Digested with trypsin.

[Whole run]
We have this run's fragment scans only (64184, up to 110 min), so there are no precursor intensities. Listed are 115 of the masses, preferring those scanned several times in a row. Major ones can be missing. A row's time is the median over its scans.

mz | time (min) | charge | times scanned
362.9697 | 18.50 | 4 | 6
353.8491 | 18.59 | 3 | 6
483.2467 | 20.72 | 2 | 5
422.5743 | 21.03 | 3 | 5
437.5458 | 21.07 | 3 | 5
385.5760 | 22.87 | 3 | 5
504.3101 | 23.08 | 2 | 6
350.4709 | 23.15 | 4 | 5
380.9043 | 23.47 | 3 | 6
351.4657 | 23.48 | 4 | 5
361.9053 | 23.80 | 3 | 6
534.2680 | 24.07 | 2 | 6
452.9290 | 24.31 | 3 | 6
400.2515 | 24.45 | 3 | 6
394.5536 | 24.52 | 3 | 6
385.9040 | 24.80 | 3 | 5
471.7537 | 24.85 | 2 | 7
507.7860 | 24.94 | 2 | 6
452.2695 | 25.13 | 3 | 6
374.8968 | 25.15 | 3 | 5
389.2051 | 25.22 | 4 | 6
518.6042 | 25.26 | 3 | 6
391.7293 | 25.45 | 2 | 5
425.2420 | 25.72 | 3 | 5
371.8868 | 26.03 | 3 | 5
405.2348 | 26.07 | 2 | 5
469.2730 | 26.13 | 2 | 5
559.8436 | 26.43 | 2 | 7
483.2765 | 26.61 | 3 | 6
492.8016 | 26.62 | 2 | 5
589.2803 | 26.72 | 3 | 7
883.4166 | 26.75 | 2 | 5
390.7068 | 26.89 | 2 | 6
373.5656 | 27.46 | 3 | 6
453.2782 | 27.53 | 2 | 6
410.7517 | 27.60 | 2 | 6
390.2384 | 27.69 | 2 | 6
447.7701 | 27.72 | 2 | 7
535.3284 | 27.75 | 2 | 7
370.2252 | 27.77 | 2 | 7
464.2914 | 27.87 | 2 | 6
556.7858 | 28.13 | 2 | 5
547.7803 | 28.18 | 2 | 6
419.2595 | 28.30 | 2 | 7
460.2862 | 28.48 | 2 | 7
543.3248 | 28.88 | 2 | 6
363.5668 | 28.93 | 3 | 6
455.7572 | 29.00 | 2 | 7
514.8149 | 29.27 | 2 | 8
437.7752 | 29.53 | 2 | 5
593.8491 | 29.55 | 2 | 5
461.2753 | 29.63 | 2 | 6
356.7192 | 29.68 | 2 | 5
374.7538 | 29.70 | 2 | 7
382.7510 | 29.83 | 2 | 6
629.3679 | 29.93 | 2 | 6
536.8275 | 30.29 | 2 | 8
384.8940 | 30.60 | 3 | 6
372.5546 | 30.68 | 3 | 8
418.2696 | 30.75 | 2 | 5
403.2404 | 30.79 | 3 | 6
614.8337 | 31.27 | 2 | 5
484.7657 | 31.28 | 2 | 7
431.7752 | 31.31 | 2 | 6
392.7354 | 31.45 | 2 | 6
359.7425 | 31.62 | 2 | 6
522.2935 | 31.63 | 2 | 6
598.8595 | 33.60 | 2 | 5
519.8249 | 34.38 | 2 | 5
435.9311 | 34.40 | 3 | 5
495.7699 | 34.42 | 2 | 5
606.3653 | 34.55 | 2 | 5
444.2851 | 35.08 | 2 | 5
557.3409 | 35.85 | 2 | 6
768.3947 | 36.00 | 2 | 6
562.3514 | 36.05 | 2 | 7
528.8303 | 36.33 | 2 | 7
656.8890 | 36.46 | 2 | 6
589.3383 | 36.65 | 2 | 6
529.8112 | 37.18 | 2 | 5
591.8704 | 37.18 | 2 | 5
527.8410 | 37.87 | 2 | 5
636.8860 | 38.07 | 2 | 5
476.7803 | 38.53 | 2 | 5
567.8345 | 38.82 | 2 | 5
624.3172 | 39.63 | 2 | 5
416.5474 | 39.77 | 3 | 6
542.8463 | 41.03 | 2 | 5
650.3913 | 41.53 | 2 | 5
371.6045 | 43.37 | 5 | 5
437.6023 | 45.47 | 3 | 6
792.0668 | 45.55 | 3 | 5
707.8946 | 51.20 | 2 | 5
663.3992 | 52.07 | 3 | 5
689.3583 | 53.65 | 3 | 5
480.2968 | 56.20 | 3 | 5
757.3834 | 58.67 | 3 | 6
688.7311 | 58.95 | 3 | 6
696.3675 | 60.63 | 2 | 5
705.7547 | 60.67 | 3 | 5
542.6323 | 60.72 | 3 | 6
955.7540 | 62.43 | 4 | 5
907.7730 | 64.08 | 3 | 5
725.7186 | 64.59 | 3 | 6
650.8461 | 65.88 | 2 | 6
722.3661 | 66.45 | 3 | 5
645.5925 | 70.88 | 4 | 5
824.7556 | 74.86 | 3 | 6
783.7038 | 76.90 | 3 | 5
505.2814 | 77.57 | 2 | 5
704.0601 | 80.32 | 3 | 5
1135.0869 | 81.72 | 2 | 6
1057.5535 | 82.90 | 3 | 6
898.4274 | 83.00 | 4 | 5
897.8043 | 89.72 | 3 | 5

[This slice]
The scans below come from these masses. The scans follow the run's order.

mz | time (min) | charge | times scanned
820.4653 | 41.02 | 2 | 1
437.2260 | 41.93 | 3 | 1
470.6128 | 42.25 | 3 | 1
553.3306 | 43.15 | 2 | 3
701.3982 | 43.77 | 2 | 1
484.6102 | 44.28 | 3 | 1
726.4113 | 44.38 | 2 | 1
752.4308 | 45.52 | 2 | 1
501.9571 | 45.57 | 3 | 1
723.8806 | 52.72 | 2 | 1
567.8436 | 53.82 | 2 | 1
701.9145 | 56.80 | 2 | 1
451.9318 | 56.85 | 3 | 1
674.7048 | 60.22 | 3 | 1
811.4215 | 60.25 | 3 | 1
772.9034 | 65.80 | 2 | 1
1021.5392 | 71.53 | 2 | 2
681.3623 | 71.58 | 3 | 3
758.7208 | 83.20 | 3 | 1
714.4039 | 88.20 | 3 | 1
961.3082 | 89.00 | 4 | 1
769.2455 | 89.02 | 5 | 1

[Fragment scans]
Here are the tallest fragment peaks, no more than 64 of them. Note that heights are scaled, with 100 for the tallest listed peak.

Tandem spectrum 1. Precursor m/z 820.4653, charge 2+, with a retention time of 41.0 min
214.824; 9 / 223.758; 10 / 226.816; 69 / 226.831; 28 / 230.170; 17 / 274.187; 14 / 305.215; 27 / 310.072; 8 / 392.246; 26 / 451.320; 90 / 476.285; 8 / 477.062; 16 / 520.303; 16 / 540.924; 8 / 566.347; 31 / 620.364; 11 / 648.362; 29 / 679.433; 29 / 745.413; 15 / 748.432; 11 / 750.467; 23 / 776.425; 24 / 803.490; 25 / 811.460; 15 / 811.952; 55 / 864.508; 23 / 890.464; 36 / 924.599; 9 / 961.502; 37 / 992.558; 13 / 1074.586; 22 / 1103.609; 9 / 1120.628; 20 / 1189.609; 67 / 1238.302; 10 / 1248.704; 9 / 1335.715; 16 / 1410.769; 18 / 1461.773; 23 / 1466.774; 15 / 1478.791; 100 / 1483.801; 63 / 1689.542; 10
Likeliest peptide: (tmtpro)-SQQQNALDK(tmtpro) (high, 99%)
Explained peaks:
214.824; 9 none / 223.758; 10 none / 226.816; 69 none / 226.831; 28 none / 230.170; 17 none / 274.187; 14 none / 305.215; 27 whole tag / 310.072; 8 none / 392.246; 26 b1 / 451.320; 90 y1 / 476.285; 8 none / 477.062; 16 none / 520.303; 16 b2 / 540.924; 8 none / 566.347; 31 y2 / 620.364; 11 a3 / 648.362; 29 b3 / 679.433; 29 y3 / 745.413; 15 none / 748.432; 11 none / 750.467; 23 y4 / 776.425; 24 b4 / 803.490; 25 none / 811.460; 15 precursor-18^2+ / 811.952; 55 precursor-17^2+ / 864.508; 23 y5 / 890.464; 36 b5 / 924.599; 9 none / 961.502; 37 b6 / 992.558; 13 none / 1074.586; 22 b7 / 1103.609; 9 y7-17 / 1120.628; 20 y7 / 1189.609; 67 b8 / 1238.302; 10 none / 1248.704; 9 none / 1335.715; 16 none / 1410.769; 18 none / 1461.773; 23 none / 1466.774; 15 none / 1478.791; 100 none / 1483.801; 63 none / 1689.542; 10 none

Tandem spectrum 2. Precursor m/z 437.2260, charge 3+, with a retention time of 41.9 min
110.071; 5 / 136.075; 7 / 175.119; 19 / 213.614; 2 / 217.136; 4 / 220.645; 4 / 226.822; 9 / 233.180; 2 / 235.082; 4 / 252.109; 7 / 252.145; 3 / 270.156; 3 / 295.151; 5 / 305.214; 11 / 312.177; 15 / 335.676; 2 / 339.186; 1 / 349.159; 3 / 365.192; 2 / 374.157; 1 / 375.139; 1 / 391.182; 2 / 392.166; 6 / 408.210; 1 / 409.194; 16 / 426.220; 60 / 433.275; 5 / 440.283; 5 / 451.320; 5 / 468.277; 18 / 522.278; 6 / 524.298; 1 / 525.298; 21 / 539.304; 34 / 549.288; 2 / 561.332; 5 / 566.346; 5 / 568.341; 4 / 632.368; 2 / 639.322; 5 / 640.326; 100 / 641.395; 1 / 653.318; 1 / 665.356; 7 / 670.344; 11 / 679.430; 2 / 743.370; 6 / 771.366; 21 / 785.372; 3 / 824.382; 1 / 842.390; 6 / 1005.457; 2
Likeliest peptide: (tmtpro)-YGDMINHR (high, 99%)
Explained peaks:
110.071; 5 imm(H) / 136.075; 7 imm(Y) / 175.119; 19 y1 / 213.614; 2 y3^2+ / 217.136; 4 none / 220.645; 4 none / 226.822; 9 none / 233.180; 2 none / 235.082; 4 none / 252.109; 7 internal NH / 252.145; 3 none / 270.156; 3 y4^2+ / 295.151; 5 y2-17 / 305.214; 11 whole tag / 312.177; 15 y2 / 335.676; 2 y5^2+ / 339.186; 1 none / 349.159; 3 none / 365.192; 2 internal INH / 374.157; 1 none / 375.139; 1 none / 391.182; 2 none / 392.166; 6 none / 408.210; 1 y3-18 / 409.194; 16 y3-17 / 426.220; 60 y3 / 433.275; 5 none / 440.283; 5 a1 / 451.320; 5 none / 468.277; 18 b1 / 522.278; 6 y4-17 / 524.298; 1 none / 525.298; 21 b2 / 539.304; 34 y4 / 549.288; 2 none / 561.332; 5 none / 566.346; 5 none / 568.341; 4 none / 632.368; 2 none / 639.322; 5 none / 640.326; 100 b3 / 641.395; 1 none / 653.318; 1 y5-17 / 665.356; 7 none / 670.344; 11 y5 / 679.430; 2 none / 743.370; 6 a4 / 771.366; 21 b4 / 785.372; 3 y6 / 824.382; 1 y7-18 / 842.390; 6 y7 / 1005.457; 2 none

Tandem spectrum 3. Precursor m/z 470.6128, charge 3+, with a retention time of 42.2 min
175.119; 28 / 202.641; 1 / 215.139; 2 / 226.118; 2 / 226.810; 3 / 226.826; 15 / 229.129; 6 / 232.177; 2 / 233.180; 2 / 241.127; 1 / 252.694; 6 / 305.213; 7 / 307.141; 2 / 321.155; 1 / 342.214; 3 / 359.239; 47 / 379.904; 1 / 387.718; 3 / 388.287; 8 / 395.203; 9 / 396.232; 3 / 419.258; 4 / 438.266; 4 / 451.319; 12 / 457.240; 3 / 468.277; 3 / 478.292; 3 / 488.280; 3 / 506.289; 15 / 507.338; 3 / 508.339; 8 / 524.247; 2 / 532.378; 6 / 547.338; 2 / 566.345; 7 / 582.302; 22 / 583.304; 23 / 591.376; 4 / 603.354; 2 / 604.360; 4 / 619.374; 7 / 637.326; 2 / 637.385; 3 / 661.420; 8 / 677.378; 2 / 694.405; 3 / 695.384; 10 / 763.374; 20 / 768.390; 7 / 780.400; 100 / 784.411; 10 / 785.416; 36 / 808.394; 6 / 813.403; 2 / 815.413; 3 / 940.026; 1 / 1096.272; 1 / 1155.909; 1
Likeliest peptide: (tmtpro)-NSLPQDK(tmtpro) (fairly high, 90%)
Explained peaks:
175.119; 28 none / 202.641; 1 none / 215.139; 2 none / 226.118; 2 none / 226.810; 3 none / 226.826; 15 none / 229.129; 6 none / 232.177; 2 none / 233.180; 2 none / 241.127; 1 none / 252.694; 6 none / 305.213; 7 whole tag / 307.141; 2 none / 321.155; 1 none / 342.214; 3 none / 359.239; 47 none / 379.904; 1 none / 387.718; 3 y4-17^2+ / 388.287; 8 none / 395.203; 9 none / 396.232; 3 y4^2+ / 419.258; 4 b1 / 438.266; 4 none / 451.319; 12 y1 / 457.240; 3 none / 468.277; 3 none / 478.292; 3 a2 / 488.280; 3 b2-18 / 506.289; 15 b2 / 507.338; 3 none / 508.339; 8 none / 524.247; 2 none / 532.378; 6 none / 547.338; 2 none / 566.345; 7 y2 / 582.302; 22 none / 583.304; 23 none / 591.376; 4 a3 / 603.354; 2 none / 604.360; 4 none / 619.374; 7 b3 / 637.326; 2 none / 637.385; 3 none / 661.420; 8 none / 677.378; 2 y3-17 / 694.405; 3 y3 / 695.384; 10 none / 763.374; 20 none / 768.390; 7 none / 780.400; 100 none / 784.411; 10 none / 785.416; 36 none / 808.394; 6 none / 813.403; 2 none / 815.413; 3 none / 940.026; 1 none / 1096.272; 1 none / 1155.909; 1 none

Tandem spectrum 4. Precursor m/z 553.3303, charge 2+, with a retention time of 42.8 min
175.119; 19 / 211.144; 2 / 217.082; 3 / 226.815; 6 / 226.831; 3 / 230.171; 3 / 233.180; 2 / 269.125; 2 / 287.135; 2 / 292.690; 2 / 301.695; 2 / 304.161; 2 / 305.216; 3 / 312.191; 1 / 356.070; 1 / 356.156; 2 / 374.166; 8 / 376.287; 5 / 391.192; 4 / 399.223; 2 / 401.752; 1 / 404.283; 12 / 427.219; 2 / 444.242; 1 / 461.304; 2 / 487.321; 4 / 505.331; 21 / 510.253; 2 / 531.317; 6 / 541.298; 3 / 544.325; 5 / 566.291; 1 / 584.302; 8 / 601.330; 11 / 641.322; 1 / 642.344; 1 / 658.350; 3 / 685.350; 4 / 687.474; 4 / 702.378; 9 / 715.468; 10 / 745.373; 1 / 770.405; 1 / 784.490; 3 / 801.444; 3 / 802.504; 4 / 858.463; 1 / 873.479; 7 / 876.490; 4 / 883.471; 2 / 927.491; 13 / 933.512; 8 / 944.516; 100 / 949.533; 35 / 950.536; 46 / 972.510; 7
Likeliest peptide: (tmtpro)-VTPISER (high, 98%)
Explained peaks:
175.119; 19 y1 / 211.144; 2 none / 217.082; 3 none / 226.815; 6 none / 226.831; 3 none / 230.171; 3 none / 233.180; 2 none / 269.125; 2 none / 287.135; 2 y2-17 / 292.690; 2 none / 301.695; 2 none / 304.161; 2 y2 / 305.216; 3 whole tag / 312.191; 1 internal TPI / 356.070; 1 none / 356.156; 2 none / 374.166; 8 y3-17 / 376.287; 5 a1 / 391.192; 4 y3 / 399.223; 2 internal TPIS / 401.752; 1 none / 404.283; 12 b1 / 427.219; 2 internal PISE / 444.242; 1 none / 461.304; 2 none / 487.321; 4 b2-18 / 505.331; 21 b2 / 510.253; 2 none / 531.317; 6 none / 541.298; 3 none / 544.325; 5 precursor-18^2+ / 566.291; 1 none / 584.302; 8 y5-17 / 601.330; 11 y5 / 641.322; 1 none / 642.344; 1 none / 658.350; 3 none / 685.350; 4 y6-17 / 687.474; 4 a4 / 702.378; 9 y6 / 715.468; 10 b4 / 745.373; 1 none / 770.405; 1 none / 784.490; 3 b5-18 / 801.444; 3 none / 802.504; 4 b5 / 858.463; 1 none / 873.479; 7 none / 876.490; 4 none / 883.471; 2 none / 927.491; 13 none / 933.512; 8 none / 944.516; 100 none / 949.533; 35 none / 950.536; 46 none / 972.510; 7 none

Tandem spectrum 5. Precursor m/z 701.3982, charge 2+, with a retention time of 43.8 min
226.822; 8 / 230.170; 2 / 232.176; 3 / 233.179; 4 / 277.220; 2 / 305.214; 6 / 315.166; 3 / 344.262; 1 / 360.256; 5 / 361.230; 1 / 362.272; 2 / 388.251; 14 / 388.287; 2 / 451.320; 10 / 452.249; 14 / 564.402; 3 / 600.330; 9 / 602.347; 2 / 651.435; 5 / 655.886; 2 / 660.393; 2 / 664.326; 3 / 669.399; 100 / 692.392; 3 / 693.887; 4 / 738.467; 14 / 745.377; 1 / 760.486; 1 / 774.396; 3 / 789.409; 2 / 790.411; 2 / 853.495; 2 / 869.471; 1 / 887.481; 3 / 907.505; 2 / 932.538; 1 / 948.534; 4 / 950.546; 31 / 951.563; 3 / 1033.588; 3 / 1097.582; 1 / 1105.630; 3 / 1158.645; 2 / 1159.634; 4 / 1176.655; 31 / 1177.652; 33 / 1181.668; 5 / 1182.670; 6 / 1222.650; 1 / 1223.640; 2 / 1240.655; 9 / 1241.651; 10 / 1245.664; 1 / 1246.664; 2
Likeliest peptide: (tmtpro)-M(ox)PDSSLK(tmtpro) (high, 99%)
Explained peaks:
226.822; 8 none / 230.170; 2 none / 232.176; 3 none / 233.179; 4 none / 277.220; 2 none / 305.214; 6 whole tag / 315.166; 3 none / 344.262; 1 none / 360.256; 5 none / 361.230; 1 none / 362.272; 2 none / 388.251; 14 none / 388.287; 2 none / 451.320; 10 y1 / 452.249; 14 b1 / 564.402; 3 y2 / 600.330; 9 b3-64 / 602.347; 2 none / 651.435; 5 y3 / 655.886; 2 none / 660.393; 2 none / 664.326; 3 b3 / 669.399; 100 precursor-64^2+ / 692.392; 3 precursor-18^2+ / 693.887; 4 none / 738.467; 14 y4 / 745.377; 1 none / 760.486; 1 none / 774.396; 3 b5-64 / 789.409; 2 none / 790.411; 2 none / 853.495; 2 y5 / 869.471; 1 none / 887.481; 3 b6-64 / 907.505; 2 none / 932.538; 1 y6-18 / 948.534; 4 none / 950.546; 31 y6 / 951.563; 3 none / 1033.588; 3 none / 1097.582; 1 none / 1105.630; 3 none / 1158.645; 2 none / 1159.634; 4 none / 1176.655; 31 none / 1177.652; 33 none / 1181.668; 5 none / 1182.670; 6 none / 1222.650; 1 none / 1223.640; 2 none / 1240.655; 9 none / 1241.651; 10 none / 1245.664; 1 none / 1246.664; 2 none

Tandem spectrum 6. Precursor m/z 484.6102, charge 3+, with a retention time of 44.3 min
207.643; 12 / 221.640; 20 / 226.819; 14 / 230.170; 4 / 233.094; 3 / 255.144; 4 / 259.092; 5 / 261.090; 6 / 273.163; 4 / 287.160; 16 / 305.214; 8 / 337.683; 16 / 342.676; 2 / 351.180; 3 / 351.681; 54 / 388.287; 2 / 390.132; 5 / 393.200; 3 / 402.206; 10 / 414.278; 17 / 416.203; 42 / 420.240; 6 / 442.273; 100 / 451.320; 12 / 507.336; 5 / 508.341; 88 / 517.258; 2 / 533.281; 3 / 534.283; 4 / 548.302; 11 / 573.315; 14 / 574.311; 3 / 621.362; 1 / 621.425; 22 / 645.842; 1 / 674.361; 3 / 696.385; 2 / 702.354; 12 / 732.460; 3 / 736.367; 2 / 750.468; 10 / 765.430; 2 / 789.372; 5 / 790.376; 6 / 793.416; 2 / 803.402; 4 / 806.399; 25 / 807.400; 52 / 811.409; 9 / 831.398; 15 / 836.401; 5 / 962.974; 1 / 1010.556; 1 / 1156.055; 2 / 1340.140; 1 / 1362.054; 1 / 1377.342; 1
Likeliest peptide: (tmtpro)-HMEEIGK(tmtpro) (high, 99%)
Explained peaks:
207.643; 12 none / 221.640; 20 b1^2+ / 226.819; 14 none / 230.170; 4 none / 233.094; 3 internal ME-28 / 255.144; 4 none / 259.092; 5 internal EE / 261.090; 6 internal ME / 273.163; 4 none / 287.160; 16 b2^2+ / 305.214; 8 whole tag / 337.683; 16 none / 342.676; 2 b3-18^2+ / 351.180; 3 none / 351.681; 54 b3^2+ / 388.287; 2 none / 390.132; 5 internal MEE / 393.200; 3 none / 402.206; 10 none / 414.278; 17 a1 / 416.203; 42 b4^2+ / 420.240; 6 none / 442.273; 100 b1 / 451.320; 12 y1 / 507.336; 5 none / 508.341; 88 y2 / 517.258; 2 none / 533.281; 3 none / 534.283; 4 none / 548.302; 11 none / 573.315; 14 b2 / 574.311; 3 none / 621.362; 1 none / 621.425; 22 y3 / 645.842; 1 none / 674.361; 3 a3 / 696.385; 2 none / 702.354; 12 b3 / 732.460; 3 y4-18 / 736.367; 2 none / 750.468; 10 y4 / 765.430; 2 none / 789.372; 5 none / 790.376; 6 none / 793.416; 2 none / 803.402; 4 a4 / 806.399; 25 none / 807.400; 52 none / 811.409; 9 none / 831.398; 15 b4 / 836.401; 5 none / 962.974; 1 none / 1010.556; 1 y6 / 1156.055; 2 none / 1340.140; 1 none / 1362.054; 1 none / 1377.342; 1 none

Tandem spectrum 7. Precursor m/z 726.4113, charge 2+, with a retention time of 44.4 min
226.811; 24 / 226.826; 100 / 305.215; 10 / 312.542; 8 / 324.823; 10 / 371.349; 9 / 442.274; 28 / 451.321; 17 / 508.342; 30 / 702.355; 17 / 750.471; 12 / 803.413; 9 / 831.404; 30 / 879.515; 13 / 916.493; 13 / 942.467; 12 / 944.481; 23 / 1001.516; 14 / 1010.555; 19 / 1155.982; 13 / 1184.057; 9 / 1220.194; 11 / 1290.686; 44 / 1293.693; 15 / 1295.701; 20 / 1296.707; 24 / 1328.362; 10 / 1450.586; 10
The same neutral mass as scan 6, at another charge and at about the same time. Shared peaks include that scan's b1, b3, b4, y1, y2, y4 and y6.
Likeliest peptide: (tmtpro)-HMEEIGK(tmtpro) (high, 99%)
Explained peaks:
226.811; 24 none / 226.826; 100 none / 305.215; 10 whole tag / 312.542; 8 none / 324.823; 10 none / 371.349; 9 none / 442.274; 28 b1 / 451.321; 17 y1 / 508.342; 30 y2 / 702.355; 17 b3 / 750.471; 12 y4 / 803.413; 9 none / 831.404; 30 b4 / 879.515; 13 y5 / 916.493; 13 a5 / 942.467; 12 none / 944.481; 23 b5 / 1001.516; 14 b6 / 1010.555; 19 y6 / 1155.982; 13 none / 1184.057; 9 none / 1220.194; 11 none / 1290.686; 44 none / 1293.693; 15 none / 1295.701; 20 none / 1296.707; 24 none / 1328.362; 10 none / 1450.586; 10 none

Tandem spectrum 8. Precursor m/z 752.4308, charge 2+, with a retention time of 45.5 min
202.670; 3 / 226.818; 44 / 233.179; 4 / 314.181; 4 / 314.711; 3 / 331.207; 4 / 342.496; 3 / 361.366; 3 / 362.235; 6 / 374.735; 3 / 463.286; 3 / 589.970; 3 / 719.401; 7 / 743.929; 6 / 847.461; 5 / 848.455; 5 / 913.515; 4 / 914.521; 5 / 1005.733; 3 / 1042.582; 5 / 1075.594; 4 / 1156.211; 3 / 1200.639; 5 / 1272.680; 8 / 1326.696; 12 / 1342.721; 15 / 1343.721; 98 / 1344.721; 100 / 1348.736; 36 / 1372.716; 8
Likeliest peptide: (tmtpro)-GTQGAQLGGVGVR (fairly high, 90%)
Explained peaks:
202.670; 3 none / 226.818; 44 none / 233.179; 4 none / 314.181; 4 y3-17 / 314.711; 3 none / 331.207; 4 y3 / 342.496; 3 none / 361.366; 3 none / 362.235; 6 b1 / 374.735; 3 none / 463.286; 3 b2 / 589.970; 3 none / 719.401; 7 b5 / 743.929; 6 precursor-17^2+ / 847.461; 5 b6 / 848.455; 5 none / 913.515; 4 y10 / 914.521; 5 none / 1005.733; 3 none / 1042.582; 5 none / 1075.594; 4 none / 1156.211; 3 none / 1200.639; 5 none / 1272.680; 8 none / 1326.696; 12 none / 1342.721; 15 none / 1343.721; 98 none / 1344.721; 100 none / 1348.736; 36 none / 1372.716; 8 none

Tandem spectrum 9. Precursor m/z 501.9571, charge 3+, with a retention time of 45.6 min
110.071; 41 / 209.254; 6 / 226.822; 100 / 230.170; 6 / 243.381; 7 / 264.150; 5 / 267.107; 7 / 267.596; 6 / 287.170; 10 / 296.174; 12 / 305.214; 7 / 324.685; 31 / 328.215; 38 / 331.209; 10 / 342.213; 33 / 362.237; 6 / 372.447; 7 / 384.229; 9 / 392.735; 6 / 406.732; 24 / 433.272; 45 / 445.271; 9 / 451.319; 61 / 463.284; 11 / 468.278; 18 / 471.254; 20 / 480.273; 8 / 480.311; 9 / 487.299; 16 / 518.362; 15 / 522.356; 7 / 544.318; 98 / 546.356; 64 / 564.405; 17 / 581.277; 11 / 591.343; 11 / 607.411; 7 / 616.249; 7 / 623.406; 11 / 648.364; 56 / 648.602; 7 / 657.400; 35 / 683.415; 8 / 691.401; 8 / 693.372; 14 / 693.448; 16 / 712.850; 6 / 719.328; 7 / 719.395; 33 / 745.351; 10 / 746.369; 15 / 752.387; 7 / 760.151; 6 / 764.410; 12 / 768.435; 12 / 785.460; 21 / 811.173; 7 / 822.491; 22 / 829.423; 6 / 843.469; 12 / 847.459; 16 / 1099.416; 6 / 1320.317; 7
Same neutral mass as scan 8, in a different charge state and at about the same time. The peaks in common include that scan's b1, b2, b5, b6 and y3.
Likeliest peptide: (tmtpro)-GTQGAQLGGVGVR (high, 99%)
Explained peaks:
110.071; 41 none / 209.254; 6 none / 226.822; 100 none / 230.170; 6 none / 243.381; 7 none / 264.150; 5 y6-17^2+ / 267.107; 7 none / 267.596; 6 none / 287.170; 10 none / 296.174; 12 none / 305.214; 7 whole tag / 324.685; 31 none / 328.215; 38 none / 331.209; 10 y3 / 342.213; 33 none / 362.237; 6 b1 / 372.447; 7 none / 384.229; 9 none / 392.735; 6 none / 406.732; 24 none / 433.272; 45 none / 445.271; 9 b2-18 / 451.319; 61 none / 463.284; 11 b2 / 468.278; 18 none / 471.254; 20 none / 480.273; 8 none / 480.311; 9 none / 487.299; 16 y5 / 518.362; 15 none / 522.356; 7 none / 544.318; 98 y6 / 546.356; 64 none / 564.405; 17 none / 581.277; 11 none / 591.343; 11 b3 / 607.411; 7 none / 616.249; 7 none / 623.406; 11 none / 648.364; 56 b4 / 648.602; 7 none / 657.400; 35 y7 / 683.415; 8 none / 691.401; 8 a5 / 693.372; 14 none / 693.448; 16 none / 712.850; 6 none / 719.328; 7 none / 719.395; 33 b5 / 745.351; 10 none / 746.369; 15 none / 752.387; 7 none / 760.151; 6 none / 764.410; 12 none / 768.435; 12 y8-17 / 785.460; 21 y8 / 811.173; 7 none / 822.491; 22 none / 829.423; 6 none / 843.469; 12 none / 847.459; 16 b6 / 1099.416; 6 none / 1320.317; 7 none

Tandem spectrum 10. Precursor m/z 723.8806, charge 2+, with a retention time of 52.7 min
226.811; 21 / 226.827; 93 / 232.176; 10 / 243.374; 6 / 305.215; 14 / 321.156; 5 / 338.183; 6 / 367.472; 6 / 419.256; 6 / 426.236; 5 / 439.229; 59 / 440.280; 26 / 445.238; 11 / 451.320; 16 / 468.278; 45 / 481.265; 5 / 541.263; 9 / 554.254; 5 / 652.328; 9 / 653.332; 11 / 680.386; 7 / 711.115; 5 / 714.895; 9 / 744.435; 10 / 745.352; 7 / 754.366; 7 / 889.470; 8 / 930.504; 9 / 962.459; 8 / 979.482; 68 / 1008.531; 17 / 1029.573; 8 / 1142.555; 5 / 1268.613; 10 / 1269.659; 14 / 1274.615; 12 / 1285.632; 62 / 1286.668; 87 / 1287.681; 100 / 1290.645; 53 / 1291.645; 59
Likeliest peptide: (tmtpro)-YPQSLDTYR (high, 99%)
Explained peaks:
226.811; 21 none / 226.827; 93 none / 232.176; 10 none / 243.374; 6 none / 305.215; 14 whole tag / 321.156; 5 y2-17 / 338.183; 6 y2 / 367.472; 6 none / 419.256; 6 none / 426.236; 5 internal PQSL / 439.229; 59 y3 / 440.280; 26 a1 / 445.238; 11 none / 451.320; 16 none / 468.278; 45 b1 / 481.265; 5 none / 541.263; 9 internal PQSLD / 554.254; 5 y4 / 652.328; 9 none / 653.332; 11 none / 680.386; 7 none / 711.115; 5 none / 714.895; 9 none / 744.435; 10 none / 745.352; 7 none / 754.366; 7 y6 / 889.470; 8 none / 930.504; 9 none / 962.459; 8 y8-17 / 979.482; 68 y8 / 1008.531; 17 b6 / 1029.573; 8 none / 1142.555; 5 none / 1268.613; 10 none / 1269.659; 14 none / 1274.615; 12 none / 1285.632; 62 none / 1286.668; 87 none / 1287.681; 100 none / 1290.645; 53 none / 1291.645; 59 none
Likely co-fragmented peptide: (tmtpro)-NVGENALAISR, charge 2, m/z 724.41; its peaks: y7 (744.435), b6 (889.470), y9 (930.504), y10 (1029.573)

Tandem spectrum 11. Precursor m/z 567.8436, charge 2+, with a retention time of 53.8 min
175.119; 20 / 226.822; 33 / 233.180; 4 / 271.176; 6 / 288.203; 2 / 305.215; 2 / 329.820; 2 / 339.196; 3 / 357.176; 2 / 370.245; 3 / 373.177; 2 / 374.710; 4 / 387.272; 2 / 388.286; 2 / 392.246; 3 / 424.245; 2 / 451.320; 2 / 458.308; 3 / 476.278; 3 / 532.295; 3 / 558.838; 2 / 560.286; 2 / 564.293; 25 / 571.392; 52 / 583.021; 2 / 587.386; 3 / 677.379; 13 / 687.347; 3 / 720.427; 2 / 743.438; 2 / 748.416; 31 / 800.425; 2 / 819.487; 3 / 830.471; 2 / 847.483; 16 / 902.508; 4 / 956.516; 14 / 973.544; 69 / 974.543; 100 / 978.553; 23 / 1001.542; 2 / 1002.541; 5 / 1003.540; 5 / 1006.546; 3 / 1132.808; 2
Likeliest peptide: (tmtpro)-SGDIAVLR (high, 99%)
Explained peaks:
175.119; 20 y1 / 226.822; 33 none / 233.180; 4 none / 271.176; 6 y2-17 / 288.203; 2 y2 / 305.215; 2 whole tag / 329.820; 2 none / 339.196; 3 none / 357.176; 2 internal GDIA / 370.245; 3 y3-17 / 373.177; 2 none / 374.710; 4 none / 387.272; 2 y3 / 388.286; 2 none / 392.246; 3 b1 / 424.245; 2 none / 451.320; 2 none / 458.308; 3 y4 / 476.278; 3 none / 532.295; 3 none / 558.838; 2 precursor-18^2+ / 560.286; 2 none / 564.293; 25 b3 / 571.392; 52 y5 / 583.021; 2 none / 587.386; 3 none / 677.379; 13 b4 / 687.347; 3 none / 720.427; 2 none / 743.438; 2 y7 / 748.416; 31 b5 / 800.425; 2 none / 819.487; 3 a6 / 830.471; 2 none / 847.483; 16 b6 / 902.508; 4 none / 956.516; 14 none / 973.544; 69 none / 974.543; 100 none / 978.553; 23 none / 1001.542; 2 none / 1002.541; 5 none / 1003.540; 5 none / 1006.546; 3 none / 1132.808; 2 none

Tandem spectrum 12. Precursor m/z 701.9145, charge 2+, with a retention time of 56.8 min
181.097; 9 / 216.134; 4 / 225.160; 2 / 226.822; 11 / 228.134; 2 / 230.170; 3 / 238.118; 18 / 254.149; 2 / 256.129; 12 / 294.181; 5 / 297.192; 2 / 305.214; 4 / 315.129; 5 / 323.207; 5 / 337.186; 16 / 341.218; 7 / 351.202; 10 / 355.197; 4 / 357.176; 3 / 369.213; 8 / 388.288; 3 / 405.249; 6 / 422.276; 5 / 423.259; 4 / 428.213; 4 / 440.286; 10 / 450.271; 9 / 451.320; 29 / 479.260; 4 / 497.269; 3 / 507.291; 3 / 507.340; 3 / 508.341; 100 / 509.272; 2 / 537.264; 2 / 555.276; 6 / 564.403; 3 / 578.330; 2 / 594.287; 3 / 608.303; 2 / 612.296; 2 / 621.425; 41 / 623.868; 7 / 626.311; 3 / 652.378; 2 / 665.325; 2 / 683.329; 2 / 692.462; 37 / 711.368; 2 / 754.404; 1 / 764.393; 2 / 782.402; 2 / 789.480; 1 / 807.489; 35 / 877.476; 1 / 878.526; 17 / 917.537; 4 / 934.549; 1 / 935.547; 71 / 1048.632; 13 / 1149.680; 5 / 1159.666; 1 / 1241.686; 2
Likeliest peptide: VGPTLGADAIGK(tmtpro) (high, 99%)
Explained peaks:
181.097; 9 none / 216.134; 4 none / 225.160; 2 none / 226.822; 11 none / 228.134; 2 none / 230.170; 3 none / 238.118; 18 internal GPT-18 / 254.149; 2 b3 / 256.129; 12 internal GPT / 294.181; 5 none / 297.192; 2 none / 305.214; 4 whole tag / 315.129; 5 internal GADA / 323.207; 5 none / 337.186; 16 b4-18 / 341.218; 7 none / 351.202; 10 none / 355.197; 4 b4 / 357.176; 3 internal LGAD / 369.213; 8 internal GPTL / 388.288; 3 none / 405.249; 6 none / 422.276; 5 none / 423.259; 4 none / 428.213; 4 none / 440.286; 10 none / 450.271; 9 b5-18 / 451.320; 29 y1 / 479.260; 4 none / 497.269; 3 none / 507.291; 3 b6-18 / 507.340; 3 none / 508.341; 100 y2 / 509.272; 2 none / 537.264; 2 none / 555.276; 6 internal PTLGAD / 564.403; 3 none / 578.330; 2 b7-18 / 594.287; 3 none / 608.303; 2 none / 612.296; 2 none / 621.425; 41 y3 / 623.868; 7 y10^2+ / 626.311; 3 none / 652.378; 2 y11^2+ / 665.325; 2 none / 683.329; 2 none / 692.462; 37 y4 / 711.368; 2 b8 / 754.404; 1 a9 / 764.393; 2 b9-18 / 782.402; 2 b9 / 789.480; 1 y5-18 / 807.489; 35 y5 / 877.476; 1 b10-18 / 878.526; 17 y6 / 917.537; 4 y7-18 / 934.549; 1 none / 935.547; 71 y7 / 1048.632; 13 y8 / 1149.680; 5 y9 / 1159.666; 1 none / 1241.686; 2 none

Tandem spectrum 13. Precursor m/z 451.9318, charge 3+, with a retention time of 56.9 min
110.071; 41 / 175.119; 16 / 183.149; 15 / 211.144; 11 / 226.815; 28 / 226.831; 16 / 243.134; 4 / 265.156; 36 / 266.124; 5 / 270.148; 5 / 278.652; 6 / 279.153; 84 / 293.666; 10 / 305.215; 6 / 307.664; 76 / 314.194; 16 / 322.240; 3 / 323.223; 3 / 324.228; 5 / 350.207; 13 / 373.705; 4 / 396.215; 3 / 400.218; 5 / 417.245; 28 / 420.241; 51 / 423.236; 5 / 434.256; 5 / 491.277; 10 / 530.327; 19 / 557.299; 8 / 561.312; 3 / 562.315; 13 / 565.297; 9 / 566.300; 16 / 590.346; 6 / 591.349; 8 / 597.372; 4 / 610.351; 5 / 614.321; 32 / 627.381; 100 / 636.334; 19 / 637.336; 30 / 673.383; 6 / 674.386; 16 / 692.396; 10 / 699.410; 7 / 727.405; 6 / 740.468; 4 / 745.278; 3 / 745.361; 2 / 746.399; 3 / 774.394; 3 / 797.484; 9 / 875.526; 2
Likeliest peptide: (tmtpro)-DHGIPILER (high, 99%)
Explained peaks:
110.071; 41 imm(H) / 175.119; 16 y1 / 183.149; 15 internal IP-28 / 211.144; 11 internal IP / 226.815; 28 none / 226.831; 16 none / 243.134; 4 internal LE / 265.156; 36 none / 266.124; 5 none / 270.148; 5 b2-18^2+ / 278.652; 6 none / 279.153; 84 b2^2+ / 293.666; 10 none / 305.215; 6 whole tag / 307.664; 76 b3^2+ / 314.194; 16 y5^2+ / 322.240; 3 none / 323.223; 3 none / 324.228; 5 internal IPI / 350.207; 13 none / 373.705; 4 none / 396.215; 3 none / 400.218; 5 y3-17 / 417.245; 28 y3 / 420.241; 51 b1 / 423.236; 5 none / 434.256; 5 none / 491.277; 10 none / 530.327; 19 y4 / 557.299; 8 b2 / 561.312; 3 none / 562.315; 13 none / 565.297; 9 none / 566.300; 16 none / 590.346; 6 none / 591.349; 8 none / 597.372; 4 none / 610.351; 5 y5-17 / 614.321; 32 b3 / 627.381; 100 y5 / 636.334; 19 none / 637.336; 30 none / 673.383; 6 none / 674.386; 16 none / 692.396; 10 none / 699.410; 7 a4 / 727.405; 6 b4 / 740.468; 4 y6 / 745.278; 3 none / 745.361; 2 none / 746.399; 3 none / 774.394; 3 none / 797.484; 9 y7 / 875.526; 2 none

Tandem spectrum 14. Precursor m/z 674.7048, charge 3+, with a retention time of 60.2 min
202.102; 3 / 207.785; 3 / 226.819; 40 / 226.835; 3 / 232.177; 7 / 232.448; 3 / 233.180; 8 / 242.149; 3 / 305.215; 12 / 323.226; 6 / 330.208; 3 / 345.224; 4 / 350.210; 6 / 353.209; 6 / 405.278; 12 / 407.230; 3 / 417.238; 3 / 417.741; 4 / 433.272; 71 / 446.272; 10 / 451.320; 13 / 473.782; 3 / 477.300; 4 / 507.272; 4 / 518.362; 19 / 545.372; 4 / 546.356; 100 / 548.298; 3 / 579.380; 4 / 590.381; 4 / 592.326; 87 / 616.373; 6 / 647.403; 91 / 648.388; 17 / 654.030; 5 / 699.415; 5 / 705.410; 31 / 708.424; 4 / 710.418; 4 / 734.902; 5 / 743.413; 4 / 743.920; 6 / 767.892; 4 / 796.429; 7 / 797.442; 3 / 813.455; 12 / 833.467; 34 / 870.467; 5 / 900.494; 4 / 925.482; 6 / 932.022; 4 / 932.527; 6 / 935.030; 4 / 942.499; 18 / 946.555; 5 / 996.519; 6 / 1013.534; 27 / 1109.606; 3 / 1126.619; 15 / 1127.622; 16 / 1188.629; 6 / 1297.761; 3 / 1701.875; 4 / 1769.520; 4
Likeliest peptide: (tmtpro)-ATDIQLAENMGINGLR at M+2 (low, 50%)
Explained peaks:
202.102; 3 none / 207.785; 3 none / 226.819; 40 none / 226.835; 3 none / 232.177; 7 none / 232.448; 3 none / 233.180; 8 none / 242.149; 3 none / 305.215; 12 whole tag / 323.226; 6 none / 330.208; 3 none / 345.224; 4 y3 / 350.210; 6 none / 353.209; 6 none / 405.278; 12 none / 407.230; 3 none / 417.238; 3 none / 417.741; 4 none / 433.272; 71 none / 446.272; 10 none / 451.320; 13 none / 473.782; 3 none / 477.300; 4 b2 / 507.272; 4 none / 518.362; 19 none / 545.372; 4 none / 546.356; 100 none / 548.298; 3 none / 579.380; 4 none / 590.381; 4 none / 592.326; 87 b3 / 616.373; 6 none / 647.403; 91 none / 648.388; 17 none / 654.030; 5 none / 699.415; 5 none / 705.410; 31 b4 / 708.424; 4 none / 710.418; 4 none / 734.902; 5 none / 743.413; 4 none / 743.920; 6 none / 767.892; 4 none / 796.429; 7 none / 797.442; 3 none / 813.455; 12 none / 833.467; 34 b5 / 870.467; 5 none / 900.494; 4 none / 925.482; 6 none / 932.022; 4 none / 932.527; 6 none / 935.030; 4 none / 942.499; 18 none / 946.555; 5 b6 / 996.519; 6 none / 1013.534; 27 none / 1109.606; 3 none / 1126.619; 15 none / 1127.622; 16 none / 1188.629; 6 none / 1297.761; 3 none / 1701.875; 4 none / 1769.520; 4 none

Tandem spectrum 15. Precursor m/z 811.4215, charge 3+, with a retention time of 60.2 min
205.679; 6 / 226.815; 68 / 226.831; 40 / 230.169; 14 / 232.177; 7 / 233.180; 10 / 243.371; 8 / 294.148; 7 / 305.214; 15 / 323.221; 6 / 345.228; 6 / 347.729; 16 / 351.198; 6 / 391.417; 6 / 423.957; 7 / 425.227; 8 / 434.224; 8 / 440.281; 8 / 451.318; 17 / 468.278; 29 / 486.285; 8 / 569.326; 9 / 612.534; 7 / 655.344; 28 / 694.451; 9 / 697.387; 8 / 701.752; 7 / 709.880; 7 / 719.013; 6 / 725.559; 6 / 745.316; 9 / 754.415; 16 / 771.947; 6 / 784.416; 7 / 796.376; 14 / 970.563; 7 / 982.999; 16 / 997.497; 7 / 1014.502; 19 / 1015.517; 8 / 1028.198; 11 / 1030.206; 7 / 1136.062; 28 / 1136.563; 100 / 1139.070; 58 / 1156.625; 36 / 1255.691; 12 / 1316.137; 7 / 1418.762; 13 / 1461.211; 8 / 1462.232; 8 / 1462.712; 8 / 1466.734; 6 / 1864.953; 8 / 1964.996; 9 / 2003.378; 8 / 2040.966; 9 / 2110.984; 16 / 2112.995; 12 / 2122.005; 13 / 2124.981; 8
Likeliest peptide: (tmtpro)-YTQSTEYVGEFESK(tmtpro)R (high, 99%)
Explained peaks:
205.679; 6 none / 226.815; 68 none / 226.831; 40 none / 230.169; 14 none / 232.177; 7 none / 233.180; 10 none / 243.371; 8 none / 294.148; 7 none / 305.214; 15 whole tag / 323.221; 6 none / 345.228; 6 none / 347.729; 16 y3^2+ / 351.198; 6 none / 391.417; 6 none / 423.957; 7 none / 425.227; 8 none / 434.224; 8 none / 440.281; 8 a1 / 451.318; 17 none / 468.278; 29 b1 / 486.285; 8 none / 569.326; 9 b2 / 612.534; 7 none / 655.344; 28 none / 694.451; 9 y3 / 697.387; 8 b3 / 701.752; 7 none / 709.880; 7 y9^2+ / 719.013; 6 none / 725.559; 6 none / 745.316; 9 none / 754.415; 16 none / 771.947; 6 none / 784.416; 7 b4 / 796.376; 14 none / 970.563; 7 y5 / 982.999; 16 y14^2+ / 997.497; 7 none / 1014.502; 19 b6 / 1015.517; 8 none / 1028.198; 11 none / 1030.206; 7 none / 1136.062; 28 none / 1136.563; 100 none / 1139.070; 58 none / 1156.625; 36 y7 / 1255.691; 12 y8 / 1316.137; 7 none / 1418.762; 13 y9 / 1461.211; 8 none / 1462.232; 8 none / 1462.712; 8 b10 / 1466.734; 6 none / 1864.953; 8 none / 1964.996; 9 y14 / 2003.378; 8 none / 2040.966; 9 none / 2110.984; 16 none / 2112.995; 12 none / 2122.005; 13 none / 2124.981; 8 none

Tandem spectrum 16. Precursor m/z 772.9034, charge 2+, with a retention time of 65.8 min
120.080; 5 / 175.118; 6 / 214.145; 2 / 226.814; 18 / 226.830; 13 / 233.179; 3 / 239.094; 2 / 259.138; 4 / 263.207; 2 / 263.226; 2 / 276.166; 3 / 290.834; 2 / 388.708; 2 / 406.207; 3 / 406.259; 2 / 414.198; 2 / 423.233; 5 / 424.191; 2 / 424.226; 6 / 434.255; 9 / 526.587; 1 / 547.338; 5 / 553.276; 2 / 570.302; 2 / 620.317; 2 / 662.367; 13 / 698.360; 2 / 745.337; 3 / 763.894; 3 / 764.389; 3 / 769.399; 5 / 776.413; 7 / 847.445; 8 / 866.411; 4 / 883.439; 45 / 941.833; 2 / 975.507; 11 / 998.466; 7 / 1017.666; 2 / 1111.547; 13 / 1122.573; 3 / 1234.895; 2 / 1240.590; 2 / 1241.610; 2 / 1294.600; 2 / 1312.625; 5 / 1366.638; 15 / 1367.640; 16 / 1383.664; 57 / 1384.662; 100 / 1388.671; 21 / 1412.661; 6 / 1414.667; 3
Likeliest peptide: (tmtpro)-ELDNAQFFTR (high, 99%)
Explained peaks:
120.080; 5 imm(F) / 175.118; 6 y1 / 214.145; 2 none / 226.814; 18 none / 226.830; 13 none / 233.179; 3 none / 239.094; 2 none / 259.138; 4 y2-17 / 263.207; 2 none / 263.226; 2 none / 276.166; 3 y2 / 290.834; 2 none / 388.708; 2 none / 406.207; 3 y3-17 / 406.259; 2 a1 / 414.198; 2 internal LDNA / 423.233; 5 y3 / 424.191; 2 none / 424.226; 6 none / 434.255; 9 b1 / 526.587; 1 none / 547.338; 5 b2 / 553.276; 2 y4-17 / 570.302; 2 y4 / 620.317; 2 none / 662.367; 13 b3 / 698.360; 2 y5 / 745.337; 3 none / 763.894; 3 precursor-18^2+ / 764.389; 3 precursor-17^2+ / 769.399; 5 y6 / 776.413; 7 b4 / 847.445; 8 b5 / 866.411; 4 y7-17 / 883.439; 45 y7 / 941.833; 2 none / 975.507; 11 b6 / 998.466; 7 y8 / 1017.666; 2 none / 1111.547; 13 y9 / 1122.573; 3 b7 / 1234.895; 2 none / 1240.590; 2 none / 1241.610; 2 none / 1294.600; 2 none / 1312.625; 5 none / 1366.638; 15 none / 1367.640; 16 none / 1383.664; 57 none / 1384.662; 100 none / 1388.671; 21 none / 1412.661; 6 none / 1414.667; 3 none

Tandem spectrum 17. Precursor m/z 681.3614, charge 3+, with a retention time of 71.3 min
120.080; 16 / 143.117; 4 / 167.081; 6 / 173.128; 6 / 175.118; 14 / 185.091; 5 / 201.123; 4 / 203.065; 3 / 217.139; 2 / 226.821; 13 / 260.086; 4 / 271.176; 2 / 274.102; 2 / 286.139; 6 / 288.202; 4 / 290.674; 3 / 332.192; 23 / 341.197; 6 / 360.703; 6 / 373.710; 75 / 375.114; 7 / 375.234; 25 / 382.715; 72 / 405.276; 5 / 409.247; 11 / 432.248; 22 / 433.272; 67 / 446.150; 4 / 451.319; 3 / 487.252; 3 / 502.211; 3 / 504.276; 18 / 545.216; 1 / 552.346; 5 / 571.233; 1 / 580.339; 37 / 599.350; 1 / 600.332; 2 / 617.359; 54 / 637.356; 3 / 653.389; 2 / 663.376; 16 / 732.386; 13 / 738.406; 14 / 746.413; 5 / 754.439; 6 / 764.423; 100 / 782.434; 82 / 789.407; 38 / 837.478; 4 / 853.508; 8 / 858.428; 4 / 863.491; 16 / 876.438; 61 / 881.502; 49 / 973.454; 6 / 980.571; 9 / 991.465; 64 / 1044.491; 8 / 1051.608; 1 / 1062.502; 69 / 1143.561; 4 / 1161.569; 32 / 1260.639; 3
Likeliest peptide: (tmtpro)-QFTTVVADSGDIESIR (high, 99%)
Explained peaks:
120.080; 16 imm(F) / 143.117; 4 none / 167.081; 6 none / 173.128; 6 internal TV-28 / 175.118; 14 y1 / 185.091; 5 none / 201.123; 4 internal TV / 203.065; 3 internal DS / 217.139; 2 none / 226.821; 13 none / 260.086; 4 internal DSG / 271.176; 2 y2-17 / 274.102; 2 internal ADS / 286.139; 6 internal VAD / 288.202; 4 y2 / 290.674; 3 none / 332.192; 23 none / 341.197; 6 none / 360.703; 6 none / 373.710; 75 none / 375.114; 7 internal DSGD / 375.234; 25 y3 / 382.715; 72 none / 405.276; 5 a1 / 409.247; 11 none / 432.248; 22 none / 433.272; 67 b1 / 446.150; 4 none / 451.319; 3 none / 487.252; 3 y4-17 / 502.211; 3 none / 504.276; 18 y4 / 545.216; 1 none / 552.346; 5 a2 / 571.233; 1 none / 580.339; 37 b2 / 599.350; 1 y5-18 / 600.332; 2 y5-17 / 617.359; 54 y5 / 637.356; 3 none / 653.389; 2 a3 / 663.376; 16 b3-18 / 732.386; 13 y6 / 738.406; 14 none / 746.413; 5 none / 754.439; 6 a4 / 764.423; 100 b4-18 / 782.434; 82 b4 / 789.407; 38 y7 / 837.478; 4 none / 853.508; 8 a5 / 858.428; 4 y8-18 / 863.491; 16 b5-18 / 876.438; 61 y8 / 881.502; 49 b5 / 973.454; 6 y9-18 / 980.571; 9 b6 / 991.465; 64 y9 / 1044.491; 8 y10-18 / 1051.608; 1 b7 / 1062.502; 69 y10 / 1143.561; 4 y11-18 / 1161.569; 32 y11 / 1260.639; 3 y12

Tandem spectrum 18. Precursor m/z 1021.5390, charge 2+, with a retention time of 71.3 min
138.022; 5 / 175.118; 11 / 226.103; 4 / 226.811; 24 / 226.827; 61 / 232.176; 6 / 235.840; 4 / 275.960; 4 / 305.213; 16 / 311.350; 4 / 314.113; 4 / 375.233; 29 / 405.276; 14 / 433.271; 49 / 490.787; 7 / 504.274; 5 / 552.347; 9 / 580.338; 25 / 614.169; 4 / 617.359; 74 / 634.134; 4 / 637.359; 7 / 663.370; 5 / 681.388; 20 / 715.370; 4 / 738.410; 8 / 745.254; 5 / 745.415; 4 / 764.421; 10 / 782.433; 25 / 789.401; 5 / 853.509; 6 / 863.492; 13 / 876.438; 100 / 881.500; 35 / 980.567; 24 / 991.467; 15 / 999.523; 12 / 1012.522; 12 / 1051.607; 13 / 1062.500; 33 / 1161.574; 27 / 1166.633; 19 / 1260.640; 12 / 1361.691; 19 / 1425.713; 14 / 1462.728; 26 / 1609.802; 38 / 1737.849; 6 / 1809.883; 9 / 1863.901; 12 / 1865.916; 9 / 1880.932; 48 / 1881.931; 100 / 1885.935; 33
Same neutral mass as scan 17, in a different charge state and at about the same time. Recurring here: that scan's y4, y5, y7, y8, y9, y10, y11 and y12.
Likeliest peptide: (tmtpro)-QFTTVVADSGDIESIR (high, 99%)
Explained peaks:
138.022; 5 none / 175.118; 11 y1 / 226.103; 4 none / 226.811; 24 none / 226.827; 61 none / 232.176; 6 none / 235.840; 4 none / 275.960; 4 none / 305.213; 16 whole tag / 311.350; 4 none / 314.113; 4 none / 375.233; 29 y3 / 405.276; 14 a1 / 433.271; 49 b1 / 490.787; 7 none / 504.274; 5 y4 / 552.347; 9 a2 / 580.338; 25 b2 / 614.169; 4 none / 617.359; 74 y5 / 634.134; 4 none / 637.359; 7 none / 663.370; 5 b3-18 / 681.388; 20 b3 / 715.370; 4 none / 738.410; 8 none / 745.254; 5 none / 745.415; 4 none / 764.421; 10 b4-18 / 782.433; 25 b4 / 789.401; 5 y7 / 853.509; 6 a5 / 863.492; 13 b5-18 / 876.438; 100 y8 / 881.500; 35 b5 / 980.567; 24 b6 / 991.467; 15 y9 / 999.523; 12 none / 1012.522; 12 precursor-18^2+ / 1051.607; 13 b7 / 1062.500; 33 y10 / 1161.574; 27 y11 / 1166.633; 19 b8 / 1260.640; 12 y12 / 1361.691; 19 y13 / 1425.713; 14 b11 / 1462.728; 26 y14 / 1609.802; 38 y15 / 1737.849; 6 b14-17 / 1809.883; 9 none / 1863.901; 12 none / 1865.916; 9 none / 1880.932; 48 none / 1881.931; 100 none / 1885.935; 33 none

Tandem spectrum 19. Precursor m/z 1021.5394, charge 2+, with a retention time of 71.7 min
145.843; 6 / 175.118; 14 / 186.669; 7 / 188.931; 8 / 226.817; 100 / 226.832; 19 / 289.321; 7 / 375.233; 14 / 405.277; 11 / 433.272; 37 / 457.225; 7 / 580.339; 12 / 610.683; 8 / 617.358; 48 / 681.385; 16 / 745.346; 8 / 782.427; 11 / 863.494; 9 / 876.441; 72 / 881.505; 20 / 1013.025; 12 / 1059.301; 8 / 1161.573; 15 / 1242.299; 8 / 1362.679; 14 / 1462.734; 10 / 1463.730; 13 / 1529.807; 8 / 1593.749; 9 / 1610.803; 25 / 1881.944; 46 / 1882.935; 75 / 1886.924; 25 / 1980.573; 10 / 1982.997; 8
Same precursor as scan 18 and at about the same time. The peaks in common include scan 18's b4, b5, y1, y3, y5, y8, y11 and y14.
Likeliest peptide: (tmtpro)-QFTTVVADSGDIESIR (high, 99%)
Explained peaks:
145.843; 6 none / 175.118; 14 y1 / 186.669; 7 none / 188.931; 8 none / 226.817; 100 none / 226.832; 19 none / 289.321; 7 none / 375.233; 14 y3 / 405.277; 11 a1 / 433.272; 37 b1 / 457.225; 7 none / 580.339; 12 b2 / 610.683; 8 none / 617.358; 48 y5 / 681.385; 16 b3 / 745.346; 8 none / 782.427; 11 b4 / 863.494; 9 b5-18 / 876.441; 72 y8 / 881.505; 20 b5 / 1013.025; 12 precursor-17^2+ / 1059.301; 8 none / 1161.573; 15 y11 / 1242.299; 8 none / 1362.679; 14 none / 1462.734; 10 y14 / 1463.730; 13 y14 isotope / 1529.807; 8 none / 1593.749; 9 none / 1610.803; 25 none / 1881.944; 46 none / 1882.935; 75 none / 1886.924; 25 none / 1980.573; 10 none / 1982.997; 8 none

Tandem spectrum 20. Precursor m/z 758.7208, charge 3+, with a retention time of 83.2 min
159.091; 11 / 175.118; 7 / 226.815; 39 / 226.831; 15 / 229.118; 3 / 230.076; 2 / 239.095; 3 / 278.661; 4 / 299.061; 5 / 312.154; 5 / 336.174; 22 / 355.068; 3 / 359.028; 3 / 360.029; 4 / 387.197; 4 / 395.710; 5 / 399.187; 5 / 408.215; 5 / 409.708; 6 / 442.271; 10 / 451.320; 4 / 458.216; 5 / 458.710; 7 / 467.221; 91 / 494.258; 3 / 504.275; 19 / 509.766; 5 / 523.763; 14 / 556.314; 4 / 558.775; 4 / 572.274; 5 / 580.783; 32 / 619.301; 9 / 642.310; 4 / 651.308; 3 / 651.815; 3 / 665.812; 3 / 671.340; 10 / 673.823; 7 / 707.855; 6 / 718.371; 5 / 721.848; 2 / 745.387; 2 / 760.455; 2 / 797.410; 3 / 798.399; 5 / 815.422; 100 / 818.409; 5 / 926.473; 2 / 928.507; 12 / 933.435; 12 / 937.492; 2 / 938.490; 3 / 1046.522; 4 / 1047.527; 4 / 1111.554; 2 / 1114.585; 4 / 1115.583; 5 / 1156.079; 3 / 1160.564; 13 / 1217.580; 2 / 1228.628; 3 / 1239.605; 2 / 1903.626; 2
Likeliest peptide: (tmtpro)-HNDFDLNWIPVDSIER (high, 99%)
Explained peaks:
159.091; 11 imm(W) / 175.118; 7 y1 / 226.815; 39 none / 226.831; 15 none / 229.118; 3 internal DL / 230.076; 2 internal ND / 239.095; 3 none / 278.661; 4 b2^2+ / 299.061; 5 none / 312.154; 5 internal PVD / 336.174; 22 b3^2+ / 355.068; 3 none / 359.028; 3 none / 360.029; 4 none / 387.197; 4 none / 395.710; 5 none / 399.187; 5 internal PVDS / 408.215; 5 y7^2+ / 409.708; 6 b4^2+ / 442.271; 10 b1 / 451.320; 4 none / 458.216; 5 b5-18^2+ / 458.710; 7 b5-17^2+ / 467.221; 91 b5^2+ / 494.258; 3 none / 504.275; 19 y4 / 509.766; 5 none / 523.763; 14 b6^2+ / 556.314; 4 b2 / 558.775; 4 none / 572.274; 5 b7-17^2+ / 580.783; 32 b7^2+ / 619.301; 9 y5 / 642.310; 4 none / 651.308; 3 none / 651.815; 3 none / 665.812; 3 none / 671.340; 10 b3 / 673.823; 7 b8^2+ / 707.855; 6 none / 718.371; 5 y6 / 721.848; 2 b9-17^2+ / 745.387; 2 none / 760.455; 2 none / 797.410; 3 y7-18 / 798.399; 5 y7-17 / 815.422; 100 y7 / 818.409; 5 b4 / 926.473; 2 none / 928.507; 12 y8 / 933.435; 12 b5 / 937.492; 2 none / 938.490; 3 none / 1046.522; 4 b6 / 1047.527; 4 b6 isotope / 1111.554; 2 none / 1114.585; 4 y9 / 1115.583; 5 y9 isotope / 1156.079; 3 none / 1160.564; 13 b7 / 1217.580; 2 none / 1228.628; 3 y10 / 1239.605; 2 none / 1903.626; 2 none

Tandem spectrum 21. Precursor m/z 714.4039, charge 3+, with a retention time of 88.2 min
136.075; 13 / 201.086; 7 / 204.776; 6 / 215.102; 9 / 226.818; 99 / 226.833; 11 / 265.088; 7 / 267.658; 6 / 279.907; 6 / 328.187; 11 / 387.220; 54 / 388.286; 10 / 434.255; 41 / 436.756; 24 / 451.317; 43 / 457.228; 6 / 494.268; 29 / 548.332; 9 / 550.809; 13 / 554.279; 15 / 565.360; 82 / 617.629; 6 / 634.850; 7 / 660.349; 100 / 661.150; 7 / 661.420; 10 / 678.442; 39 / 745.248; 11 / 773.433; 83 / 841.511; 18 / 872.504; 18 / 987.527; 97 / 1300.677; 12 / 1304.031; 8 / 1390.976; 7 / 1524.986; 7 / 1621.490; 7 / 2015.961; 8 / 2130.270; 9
Likeliest peptide: (tmtpro)-EPEIVDLAEYLNK(tmtpro) (high, 99%)
Explained peaks:
136.075; 13 imm(Y) / 201.086; 7 internal AE / 204.776; 6 none / 215.102; 9 internal VD / 226.818; 99 none / 226.833; 11 none / 265.088; 7 none / 267.658; 6 none / 279.907; 6 none / 328.187; 11 internal IVD / 387.220; 54 none / 388.286; 10 none / 434.255; 41 b1 / 436.756; 24 none / 451.317; 43 y1 / 457.228; 6 internal EIVD / 494.268; 29 none / 548.332; 9 y2-17 / 550.809; 13 none / 554.279; 15 internal PEIVD / 565.360; 82 y2 / 617.629; 6 none / 634.850; 7 none / 660.349; 100 b3 / 661.150; 7 none / 661.420; 10 y3-17 / 678.442; 39 y3 / 745.248; 11 none / 773.433; 83 b4 / 841.511; 18 y4 / 872.504; 18 b5 / 987.527; 97 b6 / 1300.677; 12 none / 1304.031; 8 none / 1390.976; 7 none / 1524.986; 7 none / 1621.490; 7 none / 2015.961; 8 none / 2130.270; 9 none

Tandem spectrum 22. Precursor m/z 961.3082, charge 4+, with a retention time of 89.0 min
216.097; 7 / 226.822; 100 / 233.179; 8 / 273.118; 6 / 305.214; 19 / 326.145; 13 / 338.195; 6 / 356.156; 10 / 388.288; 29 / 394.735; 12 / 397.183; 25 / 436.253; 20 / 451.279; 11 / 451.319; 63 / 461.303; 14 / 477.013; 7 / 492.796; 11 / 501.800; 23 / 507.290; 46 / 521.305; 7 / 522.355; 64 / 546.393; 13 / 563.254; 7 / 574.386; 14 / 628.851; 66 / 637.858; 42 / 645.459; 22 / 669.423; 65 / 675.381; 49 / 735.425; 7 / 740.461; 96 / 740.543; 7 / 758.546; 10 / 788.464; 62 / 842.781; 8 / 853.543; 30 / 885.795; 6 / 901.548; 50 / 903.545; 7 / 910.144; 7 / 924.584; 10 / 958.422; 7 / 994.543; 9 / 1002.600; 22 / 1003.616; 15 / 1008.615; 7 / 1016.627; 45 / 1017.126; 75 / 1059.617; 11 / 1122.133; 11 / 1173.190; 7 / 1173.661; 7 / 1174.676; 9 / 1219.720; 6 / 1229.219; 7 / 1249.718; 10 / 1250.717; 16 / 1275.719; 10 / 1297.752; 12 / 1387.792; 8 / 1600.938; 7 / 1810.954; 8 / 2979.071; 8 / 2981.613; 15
Likeliest peptide: (tmtpro)-MAPALLTGNTIVIK(tmtpro)PSEFTPNNAIAFAK(tmtpro) (high, 99%)
Explained peaks:
216.097; 7 internal NT / 226.822; 100 none / 233.179; 8 none / 273.118; 6 internal TGN / 305.214; 19 whole tag / 326.145; 13 internal PNN / 338.195; 6 none / 356.156; 10 none / 388.288; 29 none / 394.735; 12 none / 397.183; 25 internal PNNA / 436.253; 20 b1 / 451.279; 11 none / 451.319; 63 y1 / 461.303; 14 none / 477.013; 7 none / 492.796; 11 none / 501.800; 23 none / 507.290; 46 b2 / 521.305; 7 none / 522.355; 64 y2 / 546.393; 13 internal IK(tmtpro) / 563.254; 7 none / 574.386; 14 none / 628.851; 66 none / 637.858; 42 none / 645.459; 22 internal VIK(tmtpro) / 669.423; 65 y3 / 675.381; 49 b4 / 735.425; 7 none / 740.461; 96 y4 / 740.543; 7 none / 758.546; 10 internal IVIK(tmtpro) / 788.464; 62 b5 / 842.781; 8 none / 853.543; 30 y5 / 885.795; 6 none / 901.548; 50 b6 / 903.545; 7 none / 910.144; 7 none / 924.584; 10 y6 / 958.422; 7 none / 994.543; 9 none / 1002.600; 22 b7 / 1003.616; 15 none / 1008.615; 7 none / 1016.627; 45 b14^2+ / 1017.126; 75 b14^2+ isotope / 1059.617; 11 b8 / 1122.133; 11 y15^2+ / 1173.190; 7 b17^2+ / 1173.661; 7 b9 / 1174.676; 9 none / 1219.720; 6 none / 1229.219; 7 none / 1249.718; 10 y9 / 1250.717; 16 none / 1275.719; 10 none / 1297.752; 12 none / 1387.792; 8 b11 / 1600.938; 7 none / 1810.954; 8 y14 / 2979.071; 8 none / 2981.613; 15 none

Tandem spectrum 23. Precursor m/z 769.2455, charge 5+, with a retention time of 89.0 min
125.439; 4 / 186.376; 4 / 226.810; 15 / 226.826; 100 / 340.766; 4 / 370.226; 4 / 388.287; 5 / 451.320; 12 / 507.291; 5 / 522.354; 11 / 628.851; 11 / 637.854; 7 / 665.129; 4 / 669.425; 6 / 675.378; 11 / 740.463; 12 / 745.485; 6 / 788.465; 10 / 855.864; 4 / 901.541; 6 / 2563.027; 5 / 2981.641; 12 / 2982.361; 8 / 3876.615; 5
The same neutral mass as scan 22, at another charge and at about the same time. Shared peaks include that scan's b2, b4, b5, b6, y1, y2, y3 and y4.
Likeliest peptide: (tmtpro)-MAPALLTGNTIVIK(tmtpro)PSEFTPNNAIAFAK(tmtpro) (fairly high, 90%)
Explained peaks:
125.439; 4 none / 186.376; 4 none / 226.810; 15 none / 226.826; 100 none / 340.766; 4 none / 370.226; 4 none / 388.287; 5 none / 451.320; 12 y1 / 507.291; 5 b2 / 522.354; 11 y2 / 628.851; 11 none / 637.854; 7 none / 665.129; 4 none / 669.425; 6 y3 / 675.378; 11 b4 / 740.463; 12 y4 / 745.485; 6 none / 788.465; 10 b5 / 855.864; 4 none / 901.541; 6 b6 / 2563.027; 5 none / 2981.641; 12 none / 2982.361; 8 none / 3876.615; 5 none

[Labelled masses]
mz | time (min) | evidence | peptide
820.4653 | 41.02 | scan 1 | (tmtpro)-SQQQNALDK(tmtpro)
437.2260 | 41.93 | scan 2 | (tmtpro)-YGDMINHR
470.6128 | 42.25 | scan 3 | (tmtpro)-NSLPQDK(tmtpro)
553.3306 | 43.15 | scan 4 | (tmtpro)-VTPISER
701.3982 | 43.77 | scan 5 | (tmtpro)-M(ox)PDSSLK(tmtpro)
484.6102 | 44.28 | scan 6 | (tmtpro)-HMEEIGK(tmtpro)
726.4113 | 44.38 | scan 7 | (tmtpro)-HMEEIGK(tmtpro)
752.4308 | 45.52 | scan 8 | (tmtpro)-GTQGAQLGGVGVR
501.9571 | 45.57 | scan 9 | (tmtpro)-GTQGAQLGGVGVR
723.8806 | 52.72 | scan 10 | (tmtpro)-YPQSLDTYR
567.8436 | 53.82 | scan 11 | (tmtpro)-SGDIAVLR
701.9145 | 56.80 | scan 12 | VGPTLGADAIGK(tmtpro)
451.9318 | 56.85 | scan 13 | (tmtpro)-DHGIPILER
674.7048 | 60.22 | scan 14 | (tmtpro)-ATDIQLAENMGINGLR at M+2 (only a guess)
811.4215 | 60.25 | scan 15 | (tmtpro)-YTQSTEYVGEFESK(tmtpro)R
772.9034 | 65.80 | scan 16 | (tmtpro)-ELDNAQFFTR
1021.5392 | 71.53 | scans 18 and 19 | (tmtpro)-QFTTVVADSGDIESIR
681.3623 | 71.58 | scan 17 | (tmtpro)-QFTTVVADSGDIESIR
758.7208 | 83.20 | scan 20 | (tmtpro)-HNDFDLNWIPVDSIER
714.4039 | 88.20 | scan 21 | (tmtpro)-EPEIVDLAEYLNK(tmtpro)
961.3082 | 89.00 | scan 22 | (tmtpro)-MAPALLTGNTIVIK(tmtpro)PSEFTPNNAIAFAK(tmtpro)
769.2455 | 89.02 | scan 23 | (tmtpro)-MAPALLTGNTIVIK(tmtpro)PSEFTPNNAIAFAK(tmtpro)